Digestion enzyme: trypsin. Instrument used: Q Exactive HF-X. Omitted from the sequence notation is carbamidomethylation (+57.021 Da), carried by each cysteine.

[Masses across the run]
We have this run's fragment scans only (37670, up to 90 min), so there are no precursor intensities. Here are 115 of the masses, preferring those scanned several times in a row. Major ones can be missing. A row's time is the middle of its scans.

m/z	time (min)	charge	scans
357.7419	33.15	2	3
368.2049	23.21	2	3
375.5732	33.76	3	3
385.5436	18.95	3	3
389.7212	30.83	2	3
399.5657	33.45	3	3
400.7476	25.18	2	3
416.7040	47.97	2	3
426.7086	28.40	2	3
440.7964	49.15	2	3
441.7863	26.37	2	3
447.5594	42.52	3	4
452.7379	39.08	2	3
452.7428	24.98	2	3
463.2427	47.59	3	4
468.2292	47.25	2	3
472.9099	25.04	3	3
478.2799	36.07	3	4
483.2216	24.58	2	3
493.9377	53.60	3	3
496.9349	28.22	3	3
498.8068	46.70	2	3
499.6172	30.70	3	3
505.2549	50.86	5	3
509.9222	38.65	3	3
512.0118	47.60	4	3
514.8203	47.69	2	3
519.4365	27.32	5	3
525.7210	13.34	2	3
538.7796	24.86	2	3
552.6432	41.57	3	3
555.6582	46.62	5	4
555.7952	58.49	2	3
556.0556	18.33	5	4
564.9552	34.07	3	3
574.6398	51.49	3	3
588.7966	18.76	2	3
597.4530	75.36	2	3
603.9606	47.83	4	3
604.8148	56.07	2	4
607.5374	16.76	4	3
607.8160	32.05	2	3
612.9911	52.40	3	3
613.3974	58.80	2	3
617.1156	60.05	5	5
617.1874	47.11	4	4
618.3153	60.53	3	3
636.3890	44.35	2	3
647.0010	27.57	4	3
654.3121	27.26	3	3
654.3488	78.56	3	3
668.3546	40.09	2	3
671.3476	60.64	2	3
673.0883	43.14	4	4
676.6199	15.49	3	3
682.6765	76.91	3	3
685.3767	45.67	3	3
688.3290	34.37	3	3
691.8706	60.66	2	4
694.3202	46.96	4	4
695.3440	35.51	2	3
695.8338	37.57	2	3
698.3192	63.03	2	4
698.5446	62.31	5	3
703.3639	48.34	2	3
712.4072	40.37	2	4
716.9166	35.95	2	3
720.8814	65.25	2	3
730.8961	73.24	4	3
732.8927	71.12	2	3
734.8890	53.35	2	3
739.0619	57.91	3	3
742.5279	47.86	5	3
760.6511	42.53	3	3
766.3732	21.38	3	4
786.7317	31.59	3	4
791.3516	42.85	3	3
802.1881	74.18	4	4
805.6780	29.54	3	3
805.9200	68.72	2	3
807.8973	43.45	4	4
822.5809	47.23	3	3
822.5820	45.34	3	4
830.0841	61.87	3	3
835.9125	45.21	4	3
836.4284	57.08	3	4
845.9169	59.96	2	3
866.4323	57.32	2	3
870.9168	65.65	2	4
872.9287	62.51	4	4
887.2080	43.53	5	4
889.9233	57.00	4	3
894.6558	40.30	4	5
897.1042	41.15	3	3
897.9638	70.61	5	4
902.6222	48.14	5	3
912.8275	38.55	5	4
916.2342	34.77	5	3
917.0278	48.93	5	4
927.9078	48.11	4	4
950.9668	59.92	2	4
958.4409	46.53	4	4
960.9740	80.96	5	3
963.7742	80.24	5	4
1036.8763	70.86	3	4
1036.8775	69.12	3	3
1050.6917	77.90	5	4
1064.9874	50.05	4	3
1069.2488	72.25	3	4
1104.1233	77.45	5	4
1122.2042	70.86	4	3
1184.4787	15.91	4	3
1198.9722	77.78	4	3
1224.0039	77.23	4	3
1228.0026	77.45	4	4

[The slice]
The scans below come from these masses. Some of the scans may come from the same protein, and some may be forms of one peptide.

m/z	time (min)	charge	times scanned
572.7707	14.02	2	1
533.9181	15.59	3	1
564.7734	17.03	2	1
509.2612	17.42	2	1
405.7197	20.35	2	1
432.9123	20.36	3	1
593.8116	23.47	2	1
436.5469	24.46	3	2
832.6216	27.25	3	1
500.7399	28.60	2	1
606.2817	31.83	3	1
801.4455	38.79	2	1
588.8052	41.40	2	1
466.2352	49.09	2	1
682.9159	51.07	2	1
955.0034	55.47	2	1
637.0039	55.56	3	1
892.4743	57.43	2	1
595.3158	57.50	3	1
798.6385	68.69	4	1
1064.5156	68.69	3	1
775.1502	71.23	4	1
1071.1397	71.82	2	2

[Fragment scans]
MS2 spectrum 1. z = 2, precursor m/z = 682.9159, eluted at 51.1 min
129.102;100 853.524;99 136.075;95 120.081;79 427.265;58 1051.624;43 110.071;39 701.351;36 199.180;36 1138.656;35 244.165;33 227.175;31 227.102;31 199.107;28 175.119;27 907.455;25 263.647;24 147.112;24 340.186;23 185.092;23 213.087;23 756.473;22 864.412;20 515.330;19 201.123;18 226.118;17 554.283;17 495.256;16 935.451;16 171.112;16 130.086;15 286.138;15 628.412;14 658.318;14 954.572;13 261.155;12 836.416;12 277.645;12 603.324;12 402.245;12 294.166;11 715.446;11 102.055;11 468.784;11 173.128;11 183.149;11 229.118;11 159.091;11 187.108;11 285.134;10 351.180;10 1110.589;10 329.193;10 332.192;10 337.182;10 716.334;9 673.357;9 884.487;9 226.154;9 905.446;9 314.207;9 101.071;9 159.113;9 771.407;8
Annotation: [(175.119, "y1 +R"), (515.330, "y4 +VQL"), (628.412, "y5 +L"), (756.473, "y7 +GA"), (853.524, "y8 +P"), (427.265, "y8^2"), (954.572, "y9 +T"), (1051.624, "y10 +P"), (1138.656, "y11 +S"), (227.175, "b2 +IL"), (314.207, "b3 +S"), (468.784, "y9-H2O^2"), (199.180, "a2"), (226.118, "PGA internal"), (286.138, "SPT internal"), (101.071, "imm Q")]
Peptide matches:
- ILSPTPGALVQLR 99%

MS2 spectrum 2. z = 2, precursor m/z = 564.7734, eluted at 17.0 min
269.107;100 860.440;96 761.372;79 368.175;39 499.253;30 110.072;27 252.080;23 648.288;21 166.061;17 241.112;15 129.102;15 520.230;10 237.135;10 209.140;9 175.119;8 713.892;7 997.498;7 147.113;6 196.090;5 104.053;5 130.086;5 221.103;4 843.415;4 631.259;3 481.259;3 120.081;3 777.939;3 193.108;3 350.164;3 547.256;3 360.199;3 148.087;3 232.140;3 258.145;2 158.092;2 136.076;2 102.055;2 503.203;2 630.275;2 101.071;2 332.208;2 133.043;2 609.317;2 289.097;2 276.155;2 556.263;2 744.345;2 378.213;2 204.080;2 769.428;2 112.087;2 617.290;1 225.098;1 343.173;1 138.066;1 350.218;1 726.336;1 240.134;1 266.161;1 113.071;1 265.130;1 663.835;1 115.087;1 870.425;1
Annotation: [(175.119, "y1 +R"), (232.140, "y2 +G"), (360.199, "y3 +Q"), (520.230, "y4 +C"), (648.288, "y5 +Q"), (761.372, "y6 +L"), (860.440, "y7 +V"), (997.498, "y8 +H"), (499.253, "y8^2"), (269.107, "b2 +MH"), (368.175, "b3 +V"), (481.259, "b4 +L"), (609.317, "b5 +Q"), (158.092, "y1-NH3"), (343.173, "y3-NH3"), (503.203, "y4-NH3"), (631.259, "y5-NH3"), (744.345, "y6-NH3"), (843.415, "y7-NH3"), (350.164, "b3-H2O"), (241.112, "a2"), (556.263, "precursor-NH3^2"), (209.140, "HV-CO internal"), (237.135, "HV internal"), (289.097, "QC internal"), (350.218, "HVL internal"), (101.071, "imm Q"), (104.053, "imm M"), (110.072, "imm H"), (112.087, "imm R-NH3"), (133.043, "imm C(cam)")]
Peptide matches:
- MHVLQCQGR 99%

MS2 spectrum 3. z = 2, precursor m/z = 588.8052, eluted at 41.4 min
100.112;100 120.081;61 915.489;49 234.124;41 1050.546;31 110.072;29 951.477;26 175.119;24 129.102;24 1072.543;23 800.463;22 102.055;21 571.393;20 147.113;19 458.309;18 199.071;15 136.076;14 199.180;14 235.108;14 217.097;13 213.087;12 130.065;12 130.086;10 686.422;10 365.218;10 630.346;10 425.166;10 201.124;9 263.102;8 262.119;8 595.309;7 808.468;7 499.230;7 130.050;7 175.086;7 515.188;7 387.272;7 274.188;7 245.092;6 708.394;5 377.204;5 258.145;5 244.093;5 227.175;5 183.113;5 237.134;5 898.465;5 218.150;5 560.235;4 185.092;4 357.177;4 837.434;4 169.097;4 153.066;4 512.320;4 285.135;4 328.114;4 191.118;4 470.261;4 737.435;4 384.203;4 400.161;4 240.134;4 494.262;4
Annotation: [(175.119, "y1 +R"), (274.188, "y2 +V"), (387.272, "y3 +L"), (458.309, "y4 +A"), (571.393, "y5 +I"), (686.422, "y6 +D"), (800.463, "y7 +N"), (915.489, "y8 +D"), (262.119, "b2 +NF"), (898.465, "y8-NH3"), (245.092, "b2-NH3"), (234.124, "a2"), (120.081, "imm F")]
Peptide matches:
- NFDNDIALVR 99%
Source protein: Complement C1s subcomponent (C1S, P09871)

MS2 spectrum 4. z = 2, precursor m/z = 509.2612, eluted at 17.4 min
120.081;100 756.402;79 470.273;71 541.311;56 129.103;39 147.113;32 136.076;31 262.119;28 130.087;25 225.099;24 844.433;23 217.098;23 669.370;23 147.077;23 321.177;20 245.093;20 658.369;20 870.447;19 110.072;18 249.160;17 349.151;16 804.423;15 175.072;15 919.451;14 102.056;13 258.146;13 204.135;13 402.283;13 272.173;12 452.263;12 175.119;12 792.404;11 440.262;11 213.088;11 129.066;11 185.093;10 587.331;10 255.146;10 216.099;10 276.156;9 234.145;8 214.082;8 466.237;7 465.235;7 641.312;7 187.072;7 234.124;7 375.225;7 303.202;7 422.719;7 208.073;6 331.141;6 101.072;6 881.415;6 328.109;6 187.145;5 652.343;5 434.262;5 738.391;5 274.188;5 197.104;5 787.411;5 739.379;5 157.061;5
Annotation: [(175.119, "y1 +R"), (272.173, "y2 +P"), (470.273, "y4 +PT"), (541.311, "y5 +A"), (669.370, "y6 +Q"), (756.402, "y7 +S"), (870.447, "y8 +N"), (262.119, "b2 +FN"), (349.151, "b3 +S"), (255.146, "y2-NH3"), (452.263, "y4-H2O"), (652.343, "y6-NH3"), (738.391, "y7-H2O"), (739.379, "y7-NH3"), (245.093, "b2-NH3"), (331.141, "b3-H2O"), (234.124, "a2"), (216.099, "SQ internal"), (101.072, "imm Q"), (120.081, "imm F")]
Peptide matches:
- FNSQAPTPR 99%

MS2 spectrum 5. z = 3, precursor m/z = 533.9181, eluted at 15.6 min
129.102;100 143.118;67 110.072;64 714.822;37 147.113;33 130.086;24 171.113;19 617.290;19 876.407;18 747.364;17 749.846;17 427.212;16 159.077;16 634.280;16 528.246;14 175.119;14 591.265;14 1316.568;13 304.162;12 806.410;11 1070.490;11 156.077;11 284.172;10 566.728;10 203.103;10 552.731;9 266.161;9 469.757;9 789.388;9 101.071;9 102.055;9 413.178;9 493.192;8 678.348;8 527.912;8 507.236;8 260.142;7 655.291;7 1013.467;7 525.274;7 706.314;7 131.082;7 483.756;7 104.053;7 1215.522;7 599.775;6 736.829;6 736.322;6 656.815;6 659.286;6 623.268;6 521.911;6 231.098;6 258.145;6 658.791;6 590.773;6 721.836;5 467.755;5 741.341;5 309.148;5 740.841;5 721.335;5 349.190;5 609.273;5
Annotation: [(147.113, "y1 +K"), (284.172, "y2 +H"), (656.815, "y10^2"), (721.335, "y11^2 +E"), (749.846, "y12^2 +G"), (159.077, "b2 +TG"), (413.178, "b7^2"), (493.192, "b8^2 +C"), (566.728, "b9^2 +F"), (623.268, "b10^2 +L"), (1316.568, "b11 +A"), (658.791, "b11^2"), (129.102, "y1-H2O"), (130.086, "y1-NH3"), (266.161, "y2-H2O"), (740.841, "y12-H2O^2"), (131.082, "a2"), (527.912, "precursor-H2O^3"), (528.246, "precursor-NH3^3"), (102.055, "imm E"), (110.072, "imm H"), (721.836, "y11^2 13C"), (741.341, "y12-H2O^2 13C")]
Peptide matches:
- TGEERHDCFLAHK 99%

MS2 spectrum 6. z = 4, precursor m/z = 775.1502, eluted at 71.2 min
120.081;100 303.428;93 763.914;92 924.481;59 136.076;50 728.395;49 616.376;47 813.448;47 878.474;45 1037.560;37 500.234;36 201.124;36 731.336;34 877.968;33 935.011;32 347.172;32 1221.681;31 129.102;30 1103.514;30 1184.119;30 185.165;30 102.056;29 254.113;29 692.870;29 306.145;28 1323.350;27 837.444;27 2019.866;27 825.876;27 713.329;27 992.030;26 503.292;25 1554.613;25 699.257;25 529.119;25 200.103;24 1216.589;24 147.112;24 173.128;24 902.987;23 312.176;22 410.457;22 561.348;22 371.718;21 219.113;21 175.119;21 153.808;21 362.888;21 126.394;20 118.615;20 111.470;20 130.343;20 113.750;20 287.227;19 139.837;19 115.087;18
Annotation: [(175.119, "y1 +R"), (312.176, "y2 +H"), (837.444, "y6"), (924.481, "y7 +S"), (1037.560, "y8 +L"), (1221.681, "y10 +AL"), (692.870, "y11^2 +Y"), (728.395, "y12^2 +A"), (763.914, "y13^2 +A"), (813.448, "y14^2 +V"), (877.968, "y15^2 +E"), (992.030, "y17^2 +DI"), (1184.119, "y21^2"), (201.124, "b2 +LS"), (731.336, "b6"), (713.329, "b6-H2O"), (173.128, "a2"), (306.145, "AAY internal"), (500.234, "PSSLD internal"), (102.056, "imm E"), (120.081, "imm F"), (136.076, "imm Y"), (878.474, "y15^2 13C")]
Peptide matches:
- LSESWQPSSLDIEVAAYALLSHFLQHR 99%

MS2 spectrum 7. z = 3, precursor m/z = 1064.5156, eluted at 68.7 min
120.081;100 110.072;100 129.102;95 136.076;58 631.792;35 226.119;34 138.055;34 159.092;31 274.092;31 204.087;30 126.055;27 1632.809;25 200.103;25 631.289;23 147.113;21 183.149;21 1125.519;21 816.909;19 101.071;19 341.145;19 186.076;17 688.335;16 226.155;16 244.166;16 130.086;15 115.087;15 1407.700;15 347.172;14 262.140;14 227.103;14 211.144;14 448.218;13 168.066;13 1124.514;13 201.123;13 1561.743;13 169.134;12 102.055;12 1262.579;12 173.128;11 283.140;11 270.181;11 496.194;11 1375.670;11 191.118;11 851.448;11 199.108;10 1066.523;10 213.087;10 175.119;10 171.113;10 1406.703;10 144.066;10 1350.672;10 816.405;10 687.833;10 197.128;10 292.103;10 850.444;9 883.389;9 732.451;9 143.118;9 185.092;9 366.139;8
Annotation: [(147.113, "y1 +K"), (262.140, "y2 +D"), (448.218, "y3 +W"), (850.444, "y7"), (1406.703, "y13"), (816.405, "y15^2 +PQ"), (496.194, "b4"), (1124.514, "b9"), (631.289, "b10^2 +H"), (687.833, "b11^2 +L"), (129.102, "y1-H2O"), (130.086, "y1-NH3"), (283.140, "PQG internal"), (101.071, "imm Q"), (102.055, "imm E"), (110.072, "imm H"), (120.081, "imm F"), (159.092, "imm W"), (688.335, "b11^2 13C"), (816.909, "y15^2 13C"), (1407.700, "y13 13C")]
Peptide matches:
- DGWHSWLIEHLWPQGPSTVDAAFLWDK 90%

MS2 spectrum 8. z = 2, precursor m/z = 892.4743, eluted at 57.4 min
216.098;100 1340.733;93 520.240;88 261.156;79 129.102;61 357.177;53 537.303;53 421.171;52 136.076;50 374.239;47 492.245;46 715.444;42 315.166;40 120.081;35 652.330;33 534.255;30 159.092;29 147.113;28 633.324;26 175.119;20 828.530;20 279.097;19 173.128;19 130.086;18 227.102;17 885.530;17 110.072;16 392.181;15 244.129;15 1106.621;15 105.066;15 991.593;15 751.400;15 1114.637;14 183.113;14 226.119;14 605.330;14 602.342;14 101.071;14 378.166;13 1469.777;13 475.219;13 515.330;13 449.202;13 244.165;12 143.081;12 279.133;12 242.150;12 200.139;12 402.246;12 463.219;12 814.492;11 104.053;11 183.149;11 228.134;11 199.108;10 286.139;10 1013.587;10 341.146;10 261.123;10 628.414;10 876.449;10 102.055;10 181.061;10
Annotation: [(175.119, "y1 +R"), (602.342, "y4 +QWI"), (814.492, "y6 +VI"), (885.530, "y7 +A"), (1013.587, "y8 +Q"), (1114.637, "y9 +T"), (1340.733, "y11 +PE"), (1469.777, "y12 +E"), (216.098, "b2 +SQ"), (315.166, "b3 +V"), (357.177, "QVE internal"), (101.071, "imm Q"), (102.055, "imm E"), (159.092, "imm W")]
Peptide matches:
- SQVEPETQAVIQWIR 99%

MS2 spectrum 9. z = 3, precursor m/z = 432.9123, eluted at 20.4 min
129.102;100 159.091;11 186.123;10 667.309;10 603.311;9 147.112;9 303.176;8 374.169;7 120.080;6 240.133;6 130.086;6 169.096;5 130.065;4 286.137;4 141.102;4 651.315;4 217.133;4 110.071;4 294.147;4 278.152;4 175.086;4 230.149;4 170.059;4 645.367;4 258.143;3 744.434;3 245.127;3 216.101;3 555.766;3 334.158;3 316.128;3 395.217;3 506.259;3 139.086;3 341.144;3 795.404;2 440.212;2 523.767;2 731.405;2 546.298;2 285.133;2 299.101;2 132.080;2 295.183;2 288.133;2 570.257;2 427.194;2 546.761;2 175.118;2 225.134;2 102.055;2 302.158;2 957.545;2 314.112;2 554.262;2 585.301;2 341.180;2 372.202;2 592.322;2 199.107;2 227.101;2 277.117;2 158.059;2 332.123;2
Annotation: [(175.118, "y1 +R"), (303.176, "y2 +Q"), (546.298, "y4 +KD"), (645.367, "y5 +V"), (744.434, "y6 +V"), (957.545, "y8 +NV"), (592.322, "y10^2 +PE"), (395.217, "y10^3"), (102.055, "imm E")]
Peptide matches:
- LPENVVVKDQR 90%

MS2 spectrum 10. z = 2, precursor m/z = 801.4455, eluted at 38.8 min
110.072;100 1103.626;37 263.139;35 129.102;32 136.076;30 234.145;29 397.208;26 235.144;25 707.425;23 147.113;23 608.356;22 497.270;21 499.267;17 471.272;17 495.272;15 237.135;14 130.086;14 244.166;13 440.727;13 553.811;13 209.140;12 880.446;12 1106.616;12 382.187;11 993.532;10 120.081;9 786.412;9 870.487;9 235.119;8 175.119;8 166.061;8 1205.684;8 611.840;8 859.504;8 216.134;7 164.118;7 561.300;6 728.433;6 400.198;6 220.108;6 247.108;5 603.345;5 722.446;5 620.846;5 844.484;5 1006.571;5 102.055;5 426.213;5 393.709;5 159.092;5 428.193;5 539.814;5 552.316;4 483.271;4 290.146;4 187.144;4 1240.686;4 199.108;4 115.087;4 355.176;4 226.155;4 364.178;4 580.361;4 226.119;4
Annotation: [(147.113, "y1 +K"), (234.145, "y2 +S"), (397.208, "y3 +Y"), (722.446, "y6 +LLV"), (859.504, "y7 +H"), (1006.571, "y8 +F"), (1103.626, "y9 +P"), (552.316, "y9^2"), (1240.686, "y10 +H"), (620.846, "y10^2"), (263.139, "b2 +VY"), (499.267, "b4 +VH"), (880.446, "b7 +PFH"), (440.727, "b7^2"), (993.532, "b8 +L"), (497.270, "b8^2"), (1106.616, "b9 +L"), (553.811, "b9^2"), (1205.684, "b10 +V"), (603.345, "b10^2"), (129.102, "y1-H2O"), (130.086, "y1-NH3"), (216.134, "y2-H2O"), (495.272, "y8-NH3^2"), (611.840, "y10-H2O^2"), (235.144, "a2"), (471.272, "a4"), (209.140, "VH-CO internal"), (235.119, "HP internal"), (237.135, "VH internal"), (382.187, "HPF internal"), (400.198, "YVH internal"), (608.356, "PFHLL internal"), (707.425, "PFHLLV internal"), (110.072, "imm H"), (120.081, "imm F"), (136.076, "imm Y")]
Peptide matches:
- VYVHPFHLLVYSK 99%

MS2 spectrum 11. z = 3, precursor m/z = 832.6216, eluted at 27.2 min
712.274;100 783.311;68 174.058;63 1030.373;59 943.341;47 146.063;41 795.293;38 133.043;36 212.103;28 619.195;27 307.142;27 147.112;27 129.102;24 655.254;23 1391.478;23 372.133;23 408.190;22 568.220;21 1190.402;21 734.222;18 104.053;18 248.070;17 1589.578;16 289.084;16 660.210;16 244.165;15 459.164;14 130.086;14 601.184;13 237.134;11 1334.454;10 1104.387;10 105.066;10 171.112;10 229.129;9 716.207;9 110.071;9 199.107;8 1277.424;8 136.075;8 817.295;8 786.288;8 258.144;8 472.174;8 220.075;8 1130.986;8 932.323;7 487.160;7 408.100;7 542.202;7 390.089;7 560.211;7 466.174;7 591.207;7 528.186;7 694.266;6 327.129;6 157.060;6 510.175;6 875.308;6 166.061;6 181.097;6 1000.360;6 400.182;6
Annotation: [(147.112, "y1 +K"), (307.142, "y2 +C"), (408.190, "y3 +T"), (568.220, "y4 +C"), (655.254, "y5 +S"), (712.274, "y6 +G"), (783.311, "y7 +A"), (943.341, "y8 +C"), (472.174, "y8^2"), (1030.373, "y9 +S"), (1190.402, "y10 +C"), (1277.424, "y11 +S"), (1334.454, "y12 +G"), (1391.478, "y13 +G"), (1589.578, "y15 +PT"), (795.293, "y15^2"), (875.308, "y16^2 +C"), (1104.387, "y20^2"), (174.058, "b1 +(ac)-M"), (289.084, "b2 +D"), (660.210, "b5 +PNC"), (129.102, "y1-H2O"), (130.086, "y1-NH3"), (694.266, "y6-H2O"), (786.288, "y15-H2O^2"), (146.063, "a1"), (171.112, "PT-CO internal"), (181.097, "PT-H2O internal"), (199.107, "PT internal"), (212.103, "PN internal"), (220.075, "CS-CO internal"), (248.070, "CS internal"), (327.129, "DPN internal"), (372.133, "PNC internal"), (390.089, "CSC-H2O internal"), (400.182, "PTGGS internal"), (408.100, "CSC internal"), (459.164, "PNCS internal"), (487.160, "DPNC internal"), (560.211, "PTGGSC internal"), (619.195, "PNCSC internal"), (104.053, "imm M"), (133.043, "imm C(cam)")]
Peptide matches:
- (ac)-MDPNCSCPTGGSCSCAGSCTCK 99%

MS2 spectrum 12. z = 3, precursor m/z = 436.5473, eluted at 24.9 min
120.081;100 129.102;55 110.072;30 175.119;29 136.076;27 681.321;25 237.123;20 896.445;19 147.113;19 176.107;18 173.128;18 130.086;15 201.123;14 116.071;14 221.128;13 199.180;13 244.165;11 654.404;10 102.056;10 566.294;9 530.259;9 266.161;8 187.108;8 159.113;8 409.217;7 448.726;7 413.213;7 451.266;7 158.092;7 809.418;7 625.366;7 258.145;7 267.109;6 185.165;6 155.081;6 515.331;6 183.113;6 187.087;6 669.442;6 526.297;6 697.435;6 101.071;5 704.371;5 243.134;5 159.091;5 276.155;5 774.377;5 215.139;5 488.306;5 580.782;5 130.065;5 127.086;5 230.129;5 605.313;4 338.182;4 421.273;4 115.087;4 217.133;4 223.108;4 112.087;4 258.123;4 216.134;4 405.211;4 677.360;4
Annotation: [(175.119, "y1 +R"), (338.182, "y2 +Y"), (451.266, "y3 +I"), (566.294, "y4 +D"), (681.321, "y5 +D"), (809.418, "y6 +K"), (405.211, "y6^2"), (896.445, "y7 +S"), (448.726, "y7^2"), (530.259, "y8^2 +Y"), (580.782, "y9^2 +T"), (158.092, "y1-NH3"), (221.128, "a2"), (112.087, "imm R-NH3"), (120.081, "imm F"), (136.076, "imm Y")]
Peptide matches:
- FTYSKDDIYR 99%

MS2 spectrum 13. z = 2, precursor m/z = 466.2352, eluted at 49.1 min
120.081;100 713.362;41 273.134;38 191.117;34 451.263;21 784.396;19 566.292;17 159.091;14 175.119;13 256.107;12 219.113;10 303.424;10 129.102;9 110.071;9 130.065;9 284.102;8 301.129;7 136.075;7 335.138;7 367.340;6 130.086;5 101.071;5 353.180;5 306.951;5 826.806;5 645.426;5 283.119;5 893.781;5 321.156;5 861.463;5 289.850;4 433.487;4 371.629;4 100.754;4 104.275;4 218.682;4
Annotation: [(175.119, "y1 +R"), (451.263, "y3 +LY"), (566.292, "y4 +D"), (713.362, "y5 +F"), (784.396, "y6 +A"), (219.113, "b2 +FA"), (321.156, "y2-NH3"), (191.117, "a2"), (120.081, "imm F"), (136.075, "imm Y")]
Peptide matches:
- FAFDLYR 99%

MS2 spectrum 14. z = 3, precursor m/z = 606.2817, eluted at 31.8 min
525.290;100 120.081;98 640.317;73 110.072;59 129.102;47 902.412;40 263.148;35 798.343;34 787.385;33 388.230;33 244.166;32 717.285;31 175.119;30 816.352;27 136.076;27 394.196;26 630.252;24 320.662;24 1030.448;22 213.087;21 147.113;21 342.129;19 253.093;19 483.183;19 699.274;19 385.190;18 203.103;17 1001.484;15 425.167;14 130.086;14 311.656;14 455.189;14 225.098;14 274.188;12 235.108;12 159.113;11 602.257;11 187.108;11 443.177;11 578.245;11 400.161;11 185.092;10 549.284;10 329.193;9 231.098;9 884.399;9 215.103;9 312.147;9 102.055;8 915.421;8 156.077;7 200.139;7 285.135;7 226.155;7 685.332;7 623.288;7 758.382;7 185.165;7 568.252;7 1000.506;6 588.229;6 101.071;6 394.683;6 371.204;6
Annotation: [(175.119, "y1 +R"), (274.188, "y2 +V"), (388.230, "y3 +N"), (525.290, "y4 +H"), (263.148, "y4^2"), (640.317, "y5 +N(deam)"), (320.662, "y5^2"), (787.385, "y6 +F"), (394.196, "y6^2"), (902.412, "y7 +D"), (1001.484, "y8 +V"), (231.098, "b2 +TE"), (483.183, "b4 +DH"), (630.252, "b5 +F"), (717.285, "b6 +S"), (816.352, "b7 +V"), (915.421, "b8 +V"), (1030.448, "b9 +D"), (371.204, "y3-NH3"), (623.288, "y5-NH3"), (312.147, "y5-NH3^2"), (884.399, "y7-H2O"), (213.087, "b2-H2O"), (699.274, "b6-H2O"), (798.343, "b7-H2O"), (203.103, "a2"), (455.189, "a4"), (602.257, "a5"), (159.113, "SV-CO internal"), (187.108, "SV internal"), (215.103, "VD internal"), (225.098, "DH-CO internal"), (235.108, "FS internal"), (253.093, "DH internal"), (285.135, "HF internal"), (400.161, "DHF internal"), (102.055, "imm E"), (110.072, "imm H"), (120.081, "imm F")]
Peptide matches:
- TEDHFSVVDFN(deam)HNVR 99%

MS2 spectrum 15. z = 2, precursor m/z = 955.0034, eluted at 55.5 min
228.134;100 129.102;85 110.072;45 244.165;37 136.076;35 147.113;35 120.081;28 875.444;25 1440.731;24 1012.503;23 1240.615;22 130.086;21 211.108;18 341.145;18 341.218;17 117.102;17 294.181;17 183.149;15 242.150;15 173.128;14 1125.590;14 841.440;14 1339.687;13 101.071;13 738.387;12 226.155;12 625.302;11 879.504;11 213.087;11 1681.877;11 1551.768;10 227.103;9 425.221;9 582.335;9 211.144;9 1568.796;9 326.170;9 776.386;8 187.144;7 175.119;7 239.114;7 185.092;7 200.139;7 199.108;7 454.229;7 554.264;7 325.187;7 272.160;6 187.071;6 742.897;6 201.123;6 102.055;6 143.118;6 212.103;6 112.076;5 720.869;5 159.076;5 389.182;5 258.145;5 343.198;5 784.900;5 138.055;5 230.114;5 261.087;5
Annotation: [(147.113, "y1 +K"), (294.181, "y2 +F"), (425.221, "y3 +M"), (554.264, "y4 +E"), (625.302, "y5 +A"), (738.387, "y6 +L"), (875.444, "y7 +H"), (1012.503, "y8 +H"), (1125.590, "y9 +I"), (1240.615, "y10 +D"), (1339.687, "y11 +V"), (1440.731, "y12 +T"), (720.869, "y12^2"), (1568.796, "y13 +Q"), (784.900, "y13^2"), (1681.877, "y14 +I"), (841.440, "y14^2"), (228.134, "b2 +VQ"), (341.218, "b3 +I"), (742.897, "b13^2"), (129.102, "y1-H2O"), (130.086, "y1-NH3"), (1551.768, "y13-NH3"), (776.386, "y13-NH3^2"), (211.108, "b2-NH3"), (200.139, "a2"), (173.128, "TV-CO internal"), (201.123, "TV internal"), (212.103, "QT-H2O internal"), (230.114, "QT internal"), (242.150, "QI internal"), (325.187, "IQT-H2O internal"), (343.198, "IQT internal"), (101.071, "imm Q"), (102.055, "imm E"), (110.072, "imm H"), (120.081, "imm F")]
Peptide matches:
- VQIQTVDIHHLAEMFK 99%

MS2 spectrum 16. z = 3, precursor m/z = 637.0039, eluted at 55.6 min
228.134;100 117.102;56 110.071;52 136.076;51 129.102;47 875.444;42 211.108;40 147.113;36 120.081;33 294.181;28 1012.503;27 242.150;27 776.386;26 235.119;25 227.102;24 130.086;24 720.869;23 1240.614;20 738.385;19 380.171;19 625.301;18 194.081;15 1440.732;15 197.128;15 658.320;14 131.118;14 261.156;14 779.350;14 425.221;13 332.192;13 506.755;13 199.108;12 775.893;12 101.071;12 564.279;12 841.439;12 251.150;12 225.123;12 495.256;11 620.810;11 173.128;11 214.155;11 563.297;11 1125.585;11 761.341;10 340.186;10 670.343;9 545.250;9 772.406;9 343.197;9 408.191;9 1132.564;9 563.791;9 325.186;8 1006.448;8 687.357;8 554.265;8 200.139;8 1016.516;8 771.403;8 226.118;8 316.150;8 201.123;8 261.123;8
The same neutral mass as scan 15, in a different charge state and at about the same time. Shared peaks include scan 15's y6, y7, y8, y9, y10, y12, y12^2 and y14^2.
Annotation: [(147.113, "y1 +K"), (294.181, "y2 +F"), (425.221, "y3 +M"), (554.265, "y4 +E"), (625.301, "y5 +A"), (738.385, "y6 +L"), (875.444, "y7 +H"), (1012.503, "y8 +H"), (506.755, "y8^2"), (1125.585, "y9 +I"), (563.297, "y9^2"), (1240.614, "y10 +D"), (620.810, "y10^2"), (670.343, "y11^2 +V"), (1440.732, "y12 +T"), (720.869, "y12^2"), (841.439, "y14^2 +IQ"), (228.134, "b2 +VQ"), (129.102, "y1-H2O"), (130.086, "y1-NH3"), (408.191, "y3-NH3"), (775.893, "y13-H2O^2"), (776.386, "y13-NH3^2"), (211.108, "b2-NH3"), (200.139, "a2"), (173.128, "TV-CO internal"), (201.123, "TV internal"), (214.155, "QI-CO internal"), (242.150, "QI internal"), (251.150, "IH internal"), (316.150, "TVD internal"), (325.186, "IQT-H2O internal"), (343.197, "IQT internal"), (101.071, "imm Q"), (110.071, "imm H"), (120.081, "imm F")]
Peptide matches:
- VQIQTVDIHHLAEMFK 99%

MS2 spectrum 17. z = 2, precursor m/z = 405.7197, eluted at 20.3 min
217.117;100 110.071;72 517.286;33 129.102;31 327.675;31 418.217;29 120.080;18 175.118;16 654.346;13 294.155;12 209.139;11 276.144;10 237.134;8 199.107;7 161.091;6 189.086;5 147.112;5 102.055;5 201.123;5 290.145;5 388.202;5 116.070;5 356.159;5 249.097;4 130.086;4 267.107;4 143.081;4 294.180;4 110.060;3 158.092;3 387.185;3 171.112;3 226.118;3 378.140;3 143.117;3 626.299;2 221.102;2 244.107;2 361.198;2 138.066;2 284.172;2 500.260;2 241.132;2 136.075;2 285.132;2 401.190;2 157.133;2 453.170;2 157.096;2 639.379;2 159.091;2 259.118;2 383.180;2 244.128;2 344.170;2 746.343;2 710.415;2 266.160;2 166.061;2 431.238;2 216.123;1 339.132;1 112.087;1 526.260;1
Annotation: [(175.118, "y1 +R"), (361.198, "y2 +W"), (418.217, "y3 +G"), (517.286, "y4 +V"), (654.346, "y5 +H"), (327.675, "y5^2"), (157.096, "b2 +GV"), (294.155, "b3 +H"), (158.092, "y1-NH3"), (344.170, "y2-NH3"), (401.190, "y3-NH3"), (500.260, "y4-NH3"), (276.144, "b3-H2O"), (129.102, "a2"), (266.160, "a3"), (209.139, "VH-CO internal"), (237.134, "VH internal"), (244.107, "GW internal"), (110.071, "imm H"), (112.087, "imm R-NH3"), (159.091, "imm W")]
Peptide matches:
- GVHVGWR 90%

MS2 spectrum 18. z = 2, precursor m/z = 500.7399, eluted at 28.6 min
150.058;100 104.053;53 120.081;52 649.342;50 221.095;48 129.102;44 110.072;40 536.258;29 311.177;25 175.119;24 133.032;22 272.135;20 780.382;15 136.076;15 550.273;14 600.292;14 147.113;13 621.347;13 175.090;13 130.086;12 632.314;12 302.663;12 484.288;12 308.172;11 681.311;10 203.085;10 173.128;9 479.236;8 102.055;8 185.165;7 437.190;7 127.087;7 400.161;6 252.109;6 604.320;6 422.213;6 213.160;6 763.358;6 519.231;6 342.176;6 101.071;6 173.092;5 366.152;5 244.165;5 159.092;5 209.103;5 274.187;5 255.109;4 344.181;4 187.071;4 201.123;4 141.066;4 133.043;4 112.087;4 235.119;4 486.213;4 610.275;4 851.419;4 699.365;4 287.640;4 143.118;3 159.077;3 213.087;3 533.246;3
Annotation: [(150.058, "y1 +M"), (221.095, "y2 +A"), (308.172, "b3 +VAH"), (422.213, "b4 +N"), (536.258, "b5 +N"), (649.342, "b6 +L"), (780.382, "b7 +M"), (851.419, "b8 +A"), (203.085, "y2-H2O"), (519.231, "b5-NH3"), (632.314, "b6-NH3"), (763.358, "b7-NH3"), (143.118, "a2"), (621.347, "a6"), (209.103, "AH internal"), (252.109, "HN internal"), (342.176, "NNL internal"), (366.152, "HNN internal"), (437.190, "AHNN internal"), (479.236, "HNNL internal"), (104.053, "imm M"), (110.072, "imm H")]
Peptide matches:
- VAHNNLMAM 99%
Source protein: Complement C4-B (C4B, P0C0L5) (or a close relative)

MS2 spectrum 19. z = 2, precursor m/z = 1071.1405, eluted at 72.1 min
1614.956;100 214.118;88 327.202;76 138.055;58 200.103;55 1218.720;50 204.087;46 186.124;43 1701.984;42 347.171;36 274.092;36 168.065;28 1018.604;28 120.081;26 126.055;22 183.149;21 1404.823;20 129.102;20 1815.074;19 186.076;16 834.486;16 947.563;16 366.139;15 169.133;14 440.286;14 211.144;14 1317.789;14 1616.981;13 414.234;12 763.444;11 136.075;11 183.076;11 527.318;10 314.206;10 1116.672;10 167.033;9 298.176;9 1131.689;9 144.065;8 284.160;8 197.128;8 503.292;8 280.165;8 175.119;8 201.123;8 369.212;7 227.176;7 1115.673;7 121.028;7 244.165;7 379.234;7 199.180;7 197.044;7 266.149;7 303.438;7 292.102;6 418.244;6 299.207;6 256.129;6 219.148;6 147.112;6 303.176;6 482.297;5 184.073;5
Annotation: [(175.119, "y1 +R"), (303.176, "y3 +GA"), (503.292, "y5 +SL"), (763.444, "y7 +FL"), (834.486, "y8 +A"), (947.563, "y9 +L"), (1018.604, "y10 +A"), (1131.689, "y11 +I"), (1218.720, "y12 +S"), (1317.789, "y13 +V"), (1404.823, "y14 +S"), (1614.956, "y16 +PL"), (1701.984, "y17 +S"), (1815.074, "y18 +L"), (214.118, "b2 +NV"), (327.202, "b3 +I"), (440.286, "b4 +L"), (527.318, "b5 +S"), (186.124, "a2"), (299.207, "a3"), (183.149, "PL-CO internal"), (199.180, "IL-CO internal"), (201.123, "LS internal"), (211.144, "PL internal"), (227.176, "IL internal"), (280.165, "LSP-H2O internal"), (298.176, "LSP internal"), (314.206, "ILS internal"), (120.081, "imm F")]
Peptide matches:
- NVILSPLSVSIALAFLSLGAR 99%

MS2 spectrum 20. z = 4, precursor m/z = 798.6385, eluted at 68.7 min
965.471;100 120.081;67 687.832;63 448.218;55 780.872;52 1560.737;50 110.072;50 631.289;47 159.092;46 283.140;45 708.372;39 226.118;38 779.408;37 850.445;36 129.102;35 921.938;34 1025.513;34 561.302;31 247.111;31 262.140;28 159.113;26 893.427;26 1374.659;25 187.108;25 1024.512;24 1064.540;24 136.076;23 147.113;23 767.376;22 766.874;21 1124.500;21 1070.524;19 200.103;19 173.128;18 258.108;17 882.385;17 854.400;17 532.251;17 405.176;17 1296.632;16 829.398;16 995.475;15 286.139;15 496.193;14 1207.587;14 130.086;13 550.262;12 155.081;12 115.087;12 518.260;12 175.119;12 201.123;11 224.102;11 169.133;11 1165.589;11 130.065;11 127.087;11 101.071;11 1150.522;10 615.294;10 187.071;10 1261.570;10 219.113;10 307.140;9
The same neutral mass as scan 7, in a different charge state and at about the same time. Recurring here: scan 7's b4, b10^2, b11^2, y1, y2, y3 and y7.
Annotation: [(147.113, "y1 +K"), (262.140, "y2 +D"), (448.218, "y3 +W"), (561.302, "y4 +L"), (708.372, "y5 +F"), (779.408, "y6 +A"), (850.445, "y7 +A"), (965.471, "y8 +D"), (1064.540, "y9 +V"), (1165.589, "y10 +T"), (496.193, "b4"), (882.385, "b7 +SWL"), (995.475, "b8 +I"), (1261.570, "b10 +EH"), (631.289, "b10^2"), (1374.659, "b11 +L"), (687.832, "b11^2"), (1560.737, "b12 +W"), (780.872, "b12^2"), (829.398, "b13^2 +P"), (893.427, "b14^2 +Q"), (921.938, "b15^2 +G"), (129.102, "y1-H2O"), (130.086, "y1-NH3"), (1025.513, "y18-H2O^2"), (127.087, "GP-CO internal"), (155.081, "GP internal"), (173.128, "TV-CO internal"), (187.071, "DA internal"), (201.123, "TV internal"), (219.113, "AF internal"), (226.118, "PQ internal"), (258.108, "DAA internal"), (283.140, "PQG internal"), (286.139, "PST internal"), (405.176, "DAAF internal"), (101.071, "imm Q"), (110.072, "imm H"), (120.081, "imm F"), (159.092, "imm W")]
Peptide matches:
- DGWHSWLIEHLWPQGPSTVDAAFLWDK 99%

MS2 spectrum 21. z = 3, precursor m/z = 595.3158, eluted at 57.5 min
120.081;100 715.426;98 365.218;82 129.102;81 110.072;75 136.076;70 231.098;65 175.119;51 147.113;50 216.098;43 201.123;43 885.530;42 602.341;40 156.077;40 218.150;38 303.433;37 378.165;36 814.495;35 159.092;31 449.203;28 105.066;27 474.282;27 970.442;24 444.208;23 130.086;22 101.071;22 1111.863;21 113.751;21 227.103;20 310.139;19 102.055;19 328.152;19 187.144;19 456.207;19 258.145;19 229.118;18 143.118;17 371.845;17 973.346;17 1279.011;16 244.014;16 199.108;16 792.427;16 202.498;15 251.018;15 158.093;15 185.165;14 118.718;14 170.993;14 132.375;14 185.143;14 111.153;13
The same neutral mass as scan 8, at another charge and at about the same time. Shared peaks include scan 8's b2, y1, y4, y6 and y7.
Annotation: [(175.119, "y1 +R"), (474.282, "y3 +WI"), (602.341, "y4 +Q"), (715.426, "y5 +I"), (814.495, "y6 +V"), (885.530, "y7 +A"), (216.098, "b2 +SQ"), (444.208, "b4 +VE"), (970.442, "b9"), (158.093, "y1-NH3"), (310.139, "PET-H2O internal"), (328.152, "PET internal"), (456.207, "PETQ internal"), (101.071, "imm Q"), (102.055, "imm E"), (159.092, "imm W")]
Peptide matches:
- SQVEPETQAVIQWIR 99%

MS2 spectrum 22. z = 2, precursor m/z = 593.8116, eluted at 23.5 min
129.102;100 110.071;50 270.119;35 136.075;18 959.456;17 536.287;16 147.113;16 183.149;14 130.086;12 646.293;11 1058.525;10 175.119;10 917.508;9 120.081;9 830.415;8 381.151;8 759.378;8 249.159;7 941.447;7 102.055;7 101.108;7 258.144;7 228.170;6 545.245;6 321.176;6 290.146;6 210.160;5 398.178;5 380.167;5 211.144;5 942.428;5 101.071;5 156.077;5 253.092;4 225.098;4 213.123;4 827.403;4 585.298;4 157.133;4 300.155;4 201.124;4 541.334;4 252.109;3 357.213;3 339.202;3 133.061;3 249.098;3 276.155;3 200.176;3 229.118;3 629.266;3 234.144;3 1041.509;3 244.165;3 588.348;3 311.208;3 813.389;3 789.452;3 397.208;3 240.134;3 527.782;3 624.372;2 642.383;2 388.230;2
Annotation: [(133.061, "y1 +N"), (270.119, "y2 +H"), (398.178, "y3 +Q"), (545.245, "y4 +F"), (646.293, "y5 +T"), (759.378, "y6 +L"), (830.415, "y7 +A"), (959.456, "y8 +E"), (1058.525, "y9 +V"), (228.170, "b2 +KV"), (357.213, "b3 +E"), (541.334, "b5 +AL"), (642.383, "b6 +T"), (789.452, "b7 +F"), (917.508, "b8 +Q"), (527.782, "b9^2 +H"), (252.109, "y2-H2O"), (253.092, "y2-NH3"), (380.167, "y3-H2O"), (381.151, "y3-NH3"), (629.266, "y5-NH3"), (813.389, "y7-NH3"), (941.447, "y8-H2O"), (942.428, "y8-NH3"), (210.160, "b2-H2O"), (211.144, "b2-NH3"), (339.202, "b3-H2O"), (624.372, "b6-H2O"), (101.108, "a1"), (200.176, "a2"), (585.298, "precursor-NH3^2"), (201.124, "VE-CO internal"), (229.118, "VE internal"), (300.155, "VEA internal"), (101.071, "imm Q"), (102.055, "imm E"), (110.071, "imm H"), (120.081, "imm F")]
Peptide matches:
- KVEALTFQHN 99%

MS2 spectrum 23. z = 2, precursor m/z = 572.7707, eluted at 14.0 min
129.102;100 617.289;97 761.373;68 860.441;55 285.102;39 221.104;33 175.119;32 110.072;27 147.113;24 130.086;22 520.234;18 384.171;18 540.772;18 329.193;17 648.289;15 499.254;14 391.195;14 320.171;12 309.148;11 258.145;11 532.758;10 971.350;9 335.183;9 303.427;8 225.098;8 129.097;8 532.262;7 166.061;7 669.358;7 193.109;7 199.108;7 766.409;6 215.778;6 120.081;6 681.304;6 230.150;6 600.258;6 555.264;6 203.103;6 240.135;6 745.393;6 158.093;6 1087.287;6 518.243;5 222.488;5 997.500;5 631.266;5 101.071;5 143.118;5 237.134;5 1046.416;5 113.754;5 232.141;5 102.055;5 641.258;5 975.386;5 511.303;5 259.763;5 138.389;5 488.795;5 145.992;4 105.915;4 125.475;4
Against scan 2, the neutral mass is about 15.99 Da heavier. Recurring here: scan 2's y1, y2, y4, y5, y6, y7, y8 and y8^2. Shifted by that mass: scan 2's b2 to 285.102, b3 to 384.171.
Annotation: [(175.119, "y1 +R"), (232.141, "y2 +G"), (520.234, "y4 +CQ"), (648.289, "y5 +Q"), (761.373, "y6 +L"), (860.441, "y7 +V"), (997.500, "y8 +H"), (499.254, "y8^2"), (285.102, "b2 +M(ox)H"), (384.171, "b3 +V"), (158.093, "y1-NH3"), (631.266, "y5-NH3"), (221.104, "b2-CH4SO"), (320.171, "b3-CH4SO"), (540.772, "precursor-CH4SO^2"), (101.071, "imm Q"), (110.072, "imm H")]
Peptide matches:
- M(ox)HVLQCQGR 99%

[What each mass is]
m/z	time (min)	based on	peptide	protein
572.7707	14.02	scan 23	M(ox)HVLQCQGR	-
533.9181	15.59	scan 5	TGEERHDCFLAHK	-
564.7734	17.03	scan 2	MHVLQCQGR	-
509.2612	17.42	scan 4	FNSQAPTPR	-
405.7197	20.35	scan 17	GVHVGWR	-
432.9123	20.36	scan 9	LPENVVVKDQR	-
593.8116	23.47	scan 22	KVEALTFQHN	-
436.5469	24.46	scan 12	FTYSKDDIYR	-
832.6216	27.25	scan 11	(ac)-MDPNCSCPTGGSCSCAGSCTCK	-
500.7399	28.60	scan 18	VAHNNLMAM	C4B (or a close relative)
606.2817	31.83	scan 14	TEDHFSVVDFN(deam)HNVR	-
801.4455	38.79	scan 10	VYVHPFHLLVYSK	-
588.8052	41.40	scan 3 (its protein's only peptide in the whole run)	NFDNDIALVR	C1S (rests on one peptide)
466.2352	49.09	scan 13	FAFDLYR	-
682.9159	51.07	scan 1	ILSPTPGALVQLR	-
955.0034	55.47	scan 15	VQIQTVDIHHLAEMFK	-
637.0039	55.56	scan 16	VQIQTVDIHHLAEMFK	-
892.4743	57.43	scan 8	SQVEPETQAVIQWIR	-
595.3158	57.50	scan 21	SQVEPETQAVIQWIR	-
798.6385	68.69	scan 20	DGWHSWLIEHLWPQGPSTVDAAFLWDK	-
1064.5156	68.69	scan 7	DGWHSWLIEHLWPQGPSTVDAAFLWDK	-
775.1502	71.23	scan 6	LSESWQPSSLDIEVAAYALLSHFLQHR	-
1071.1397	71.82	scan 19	NVILSPLSVSIALAFLSLGAR	-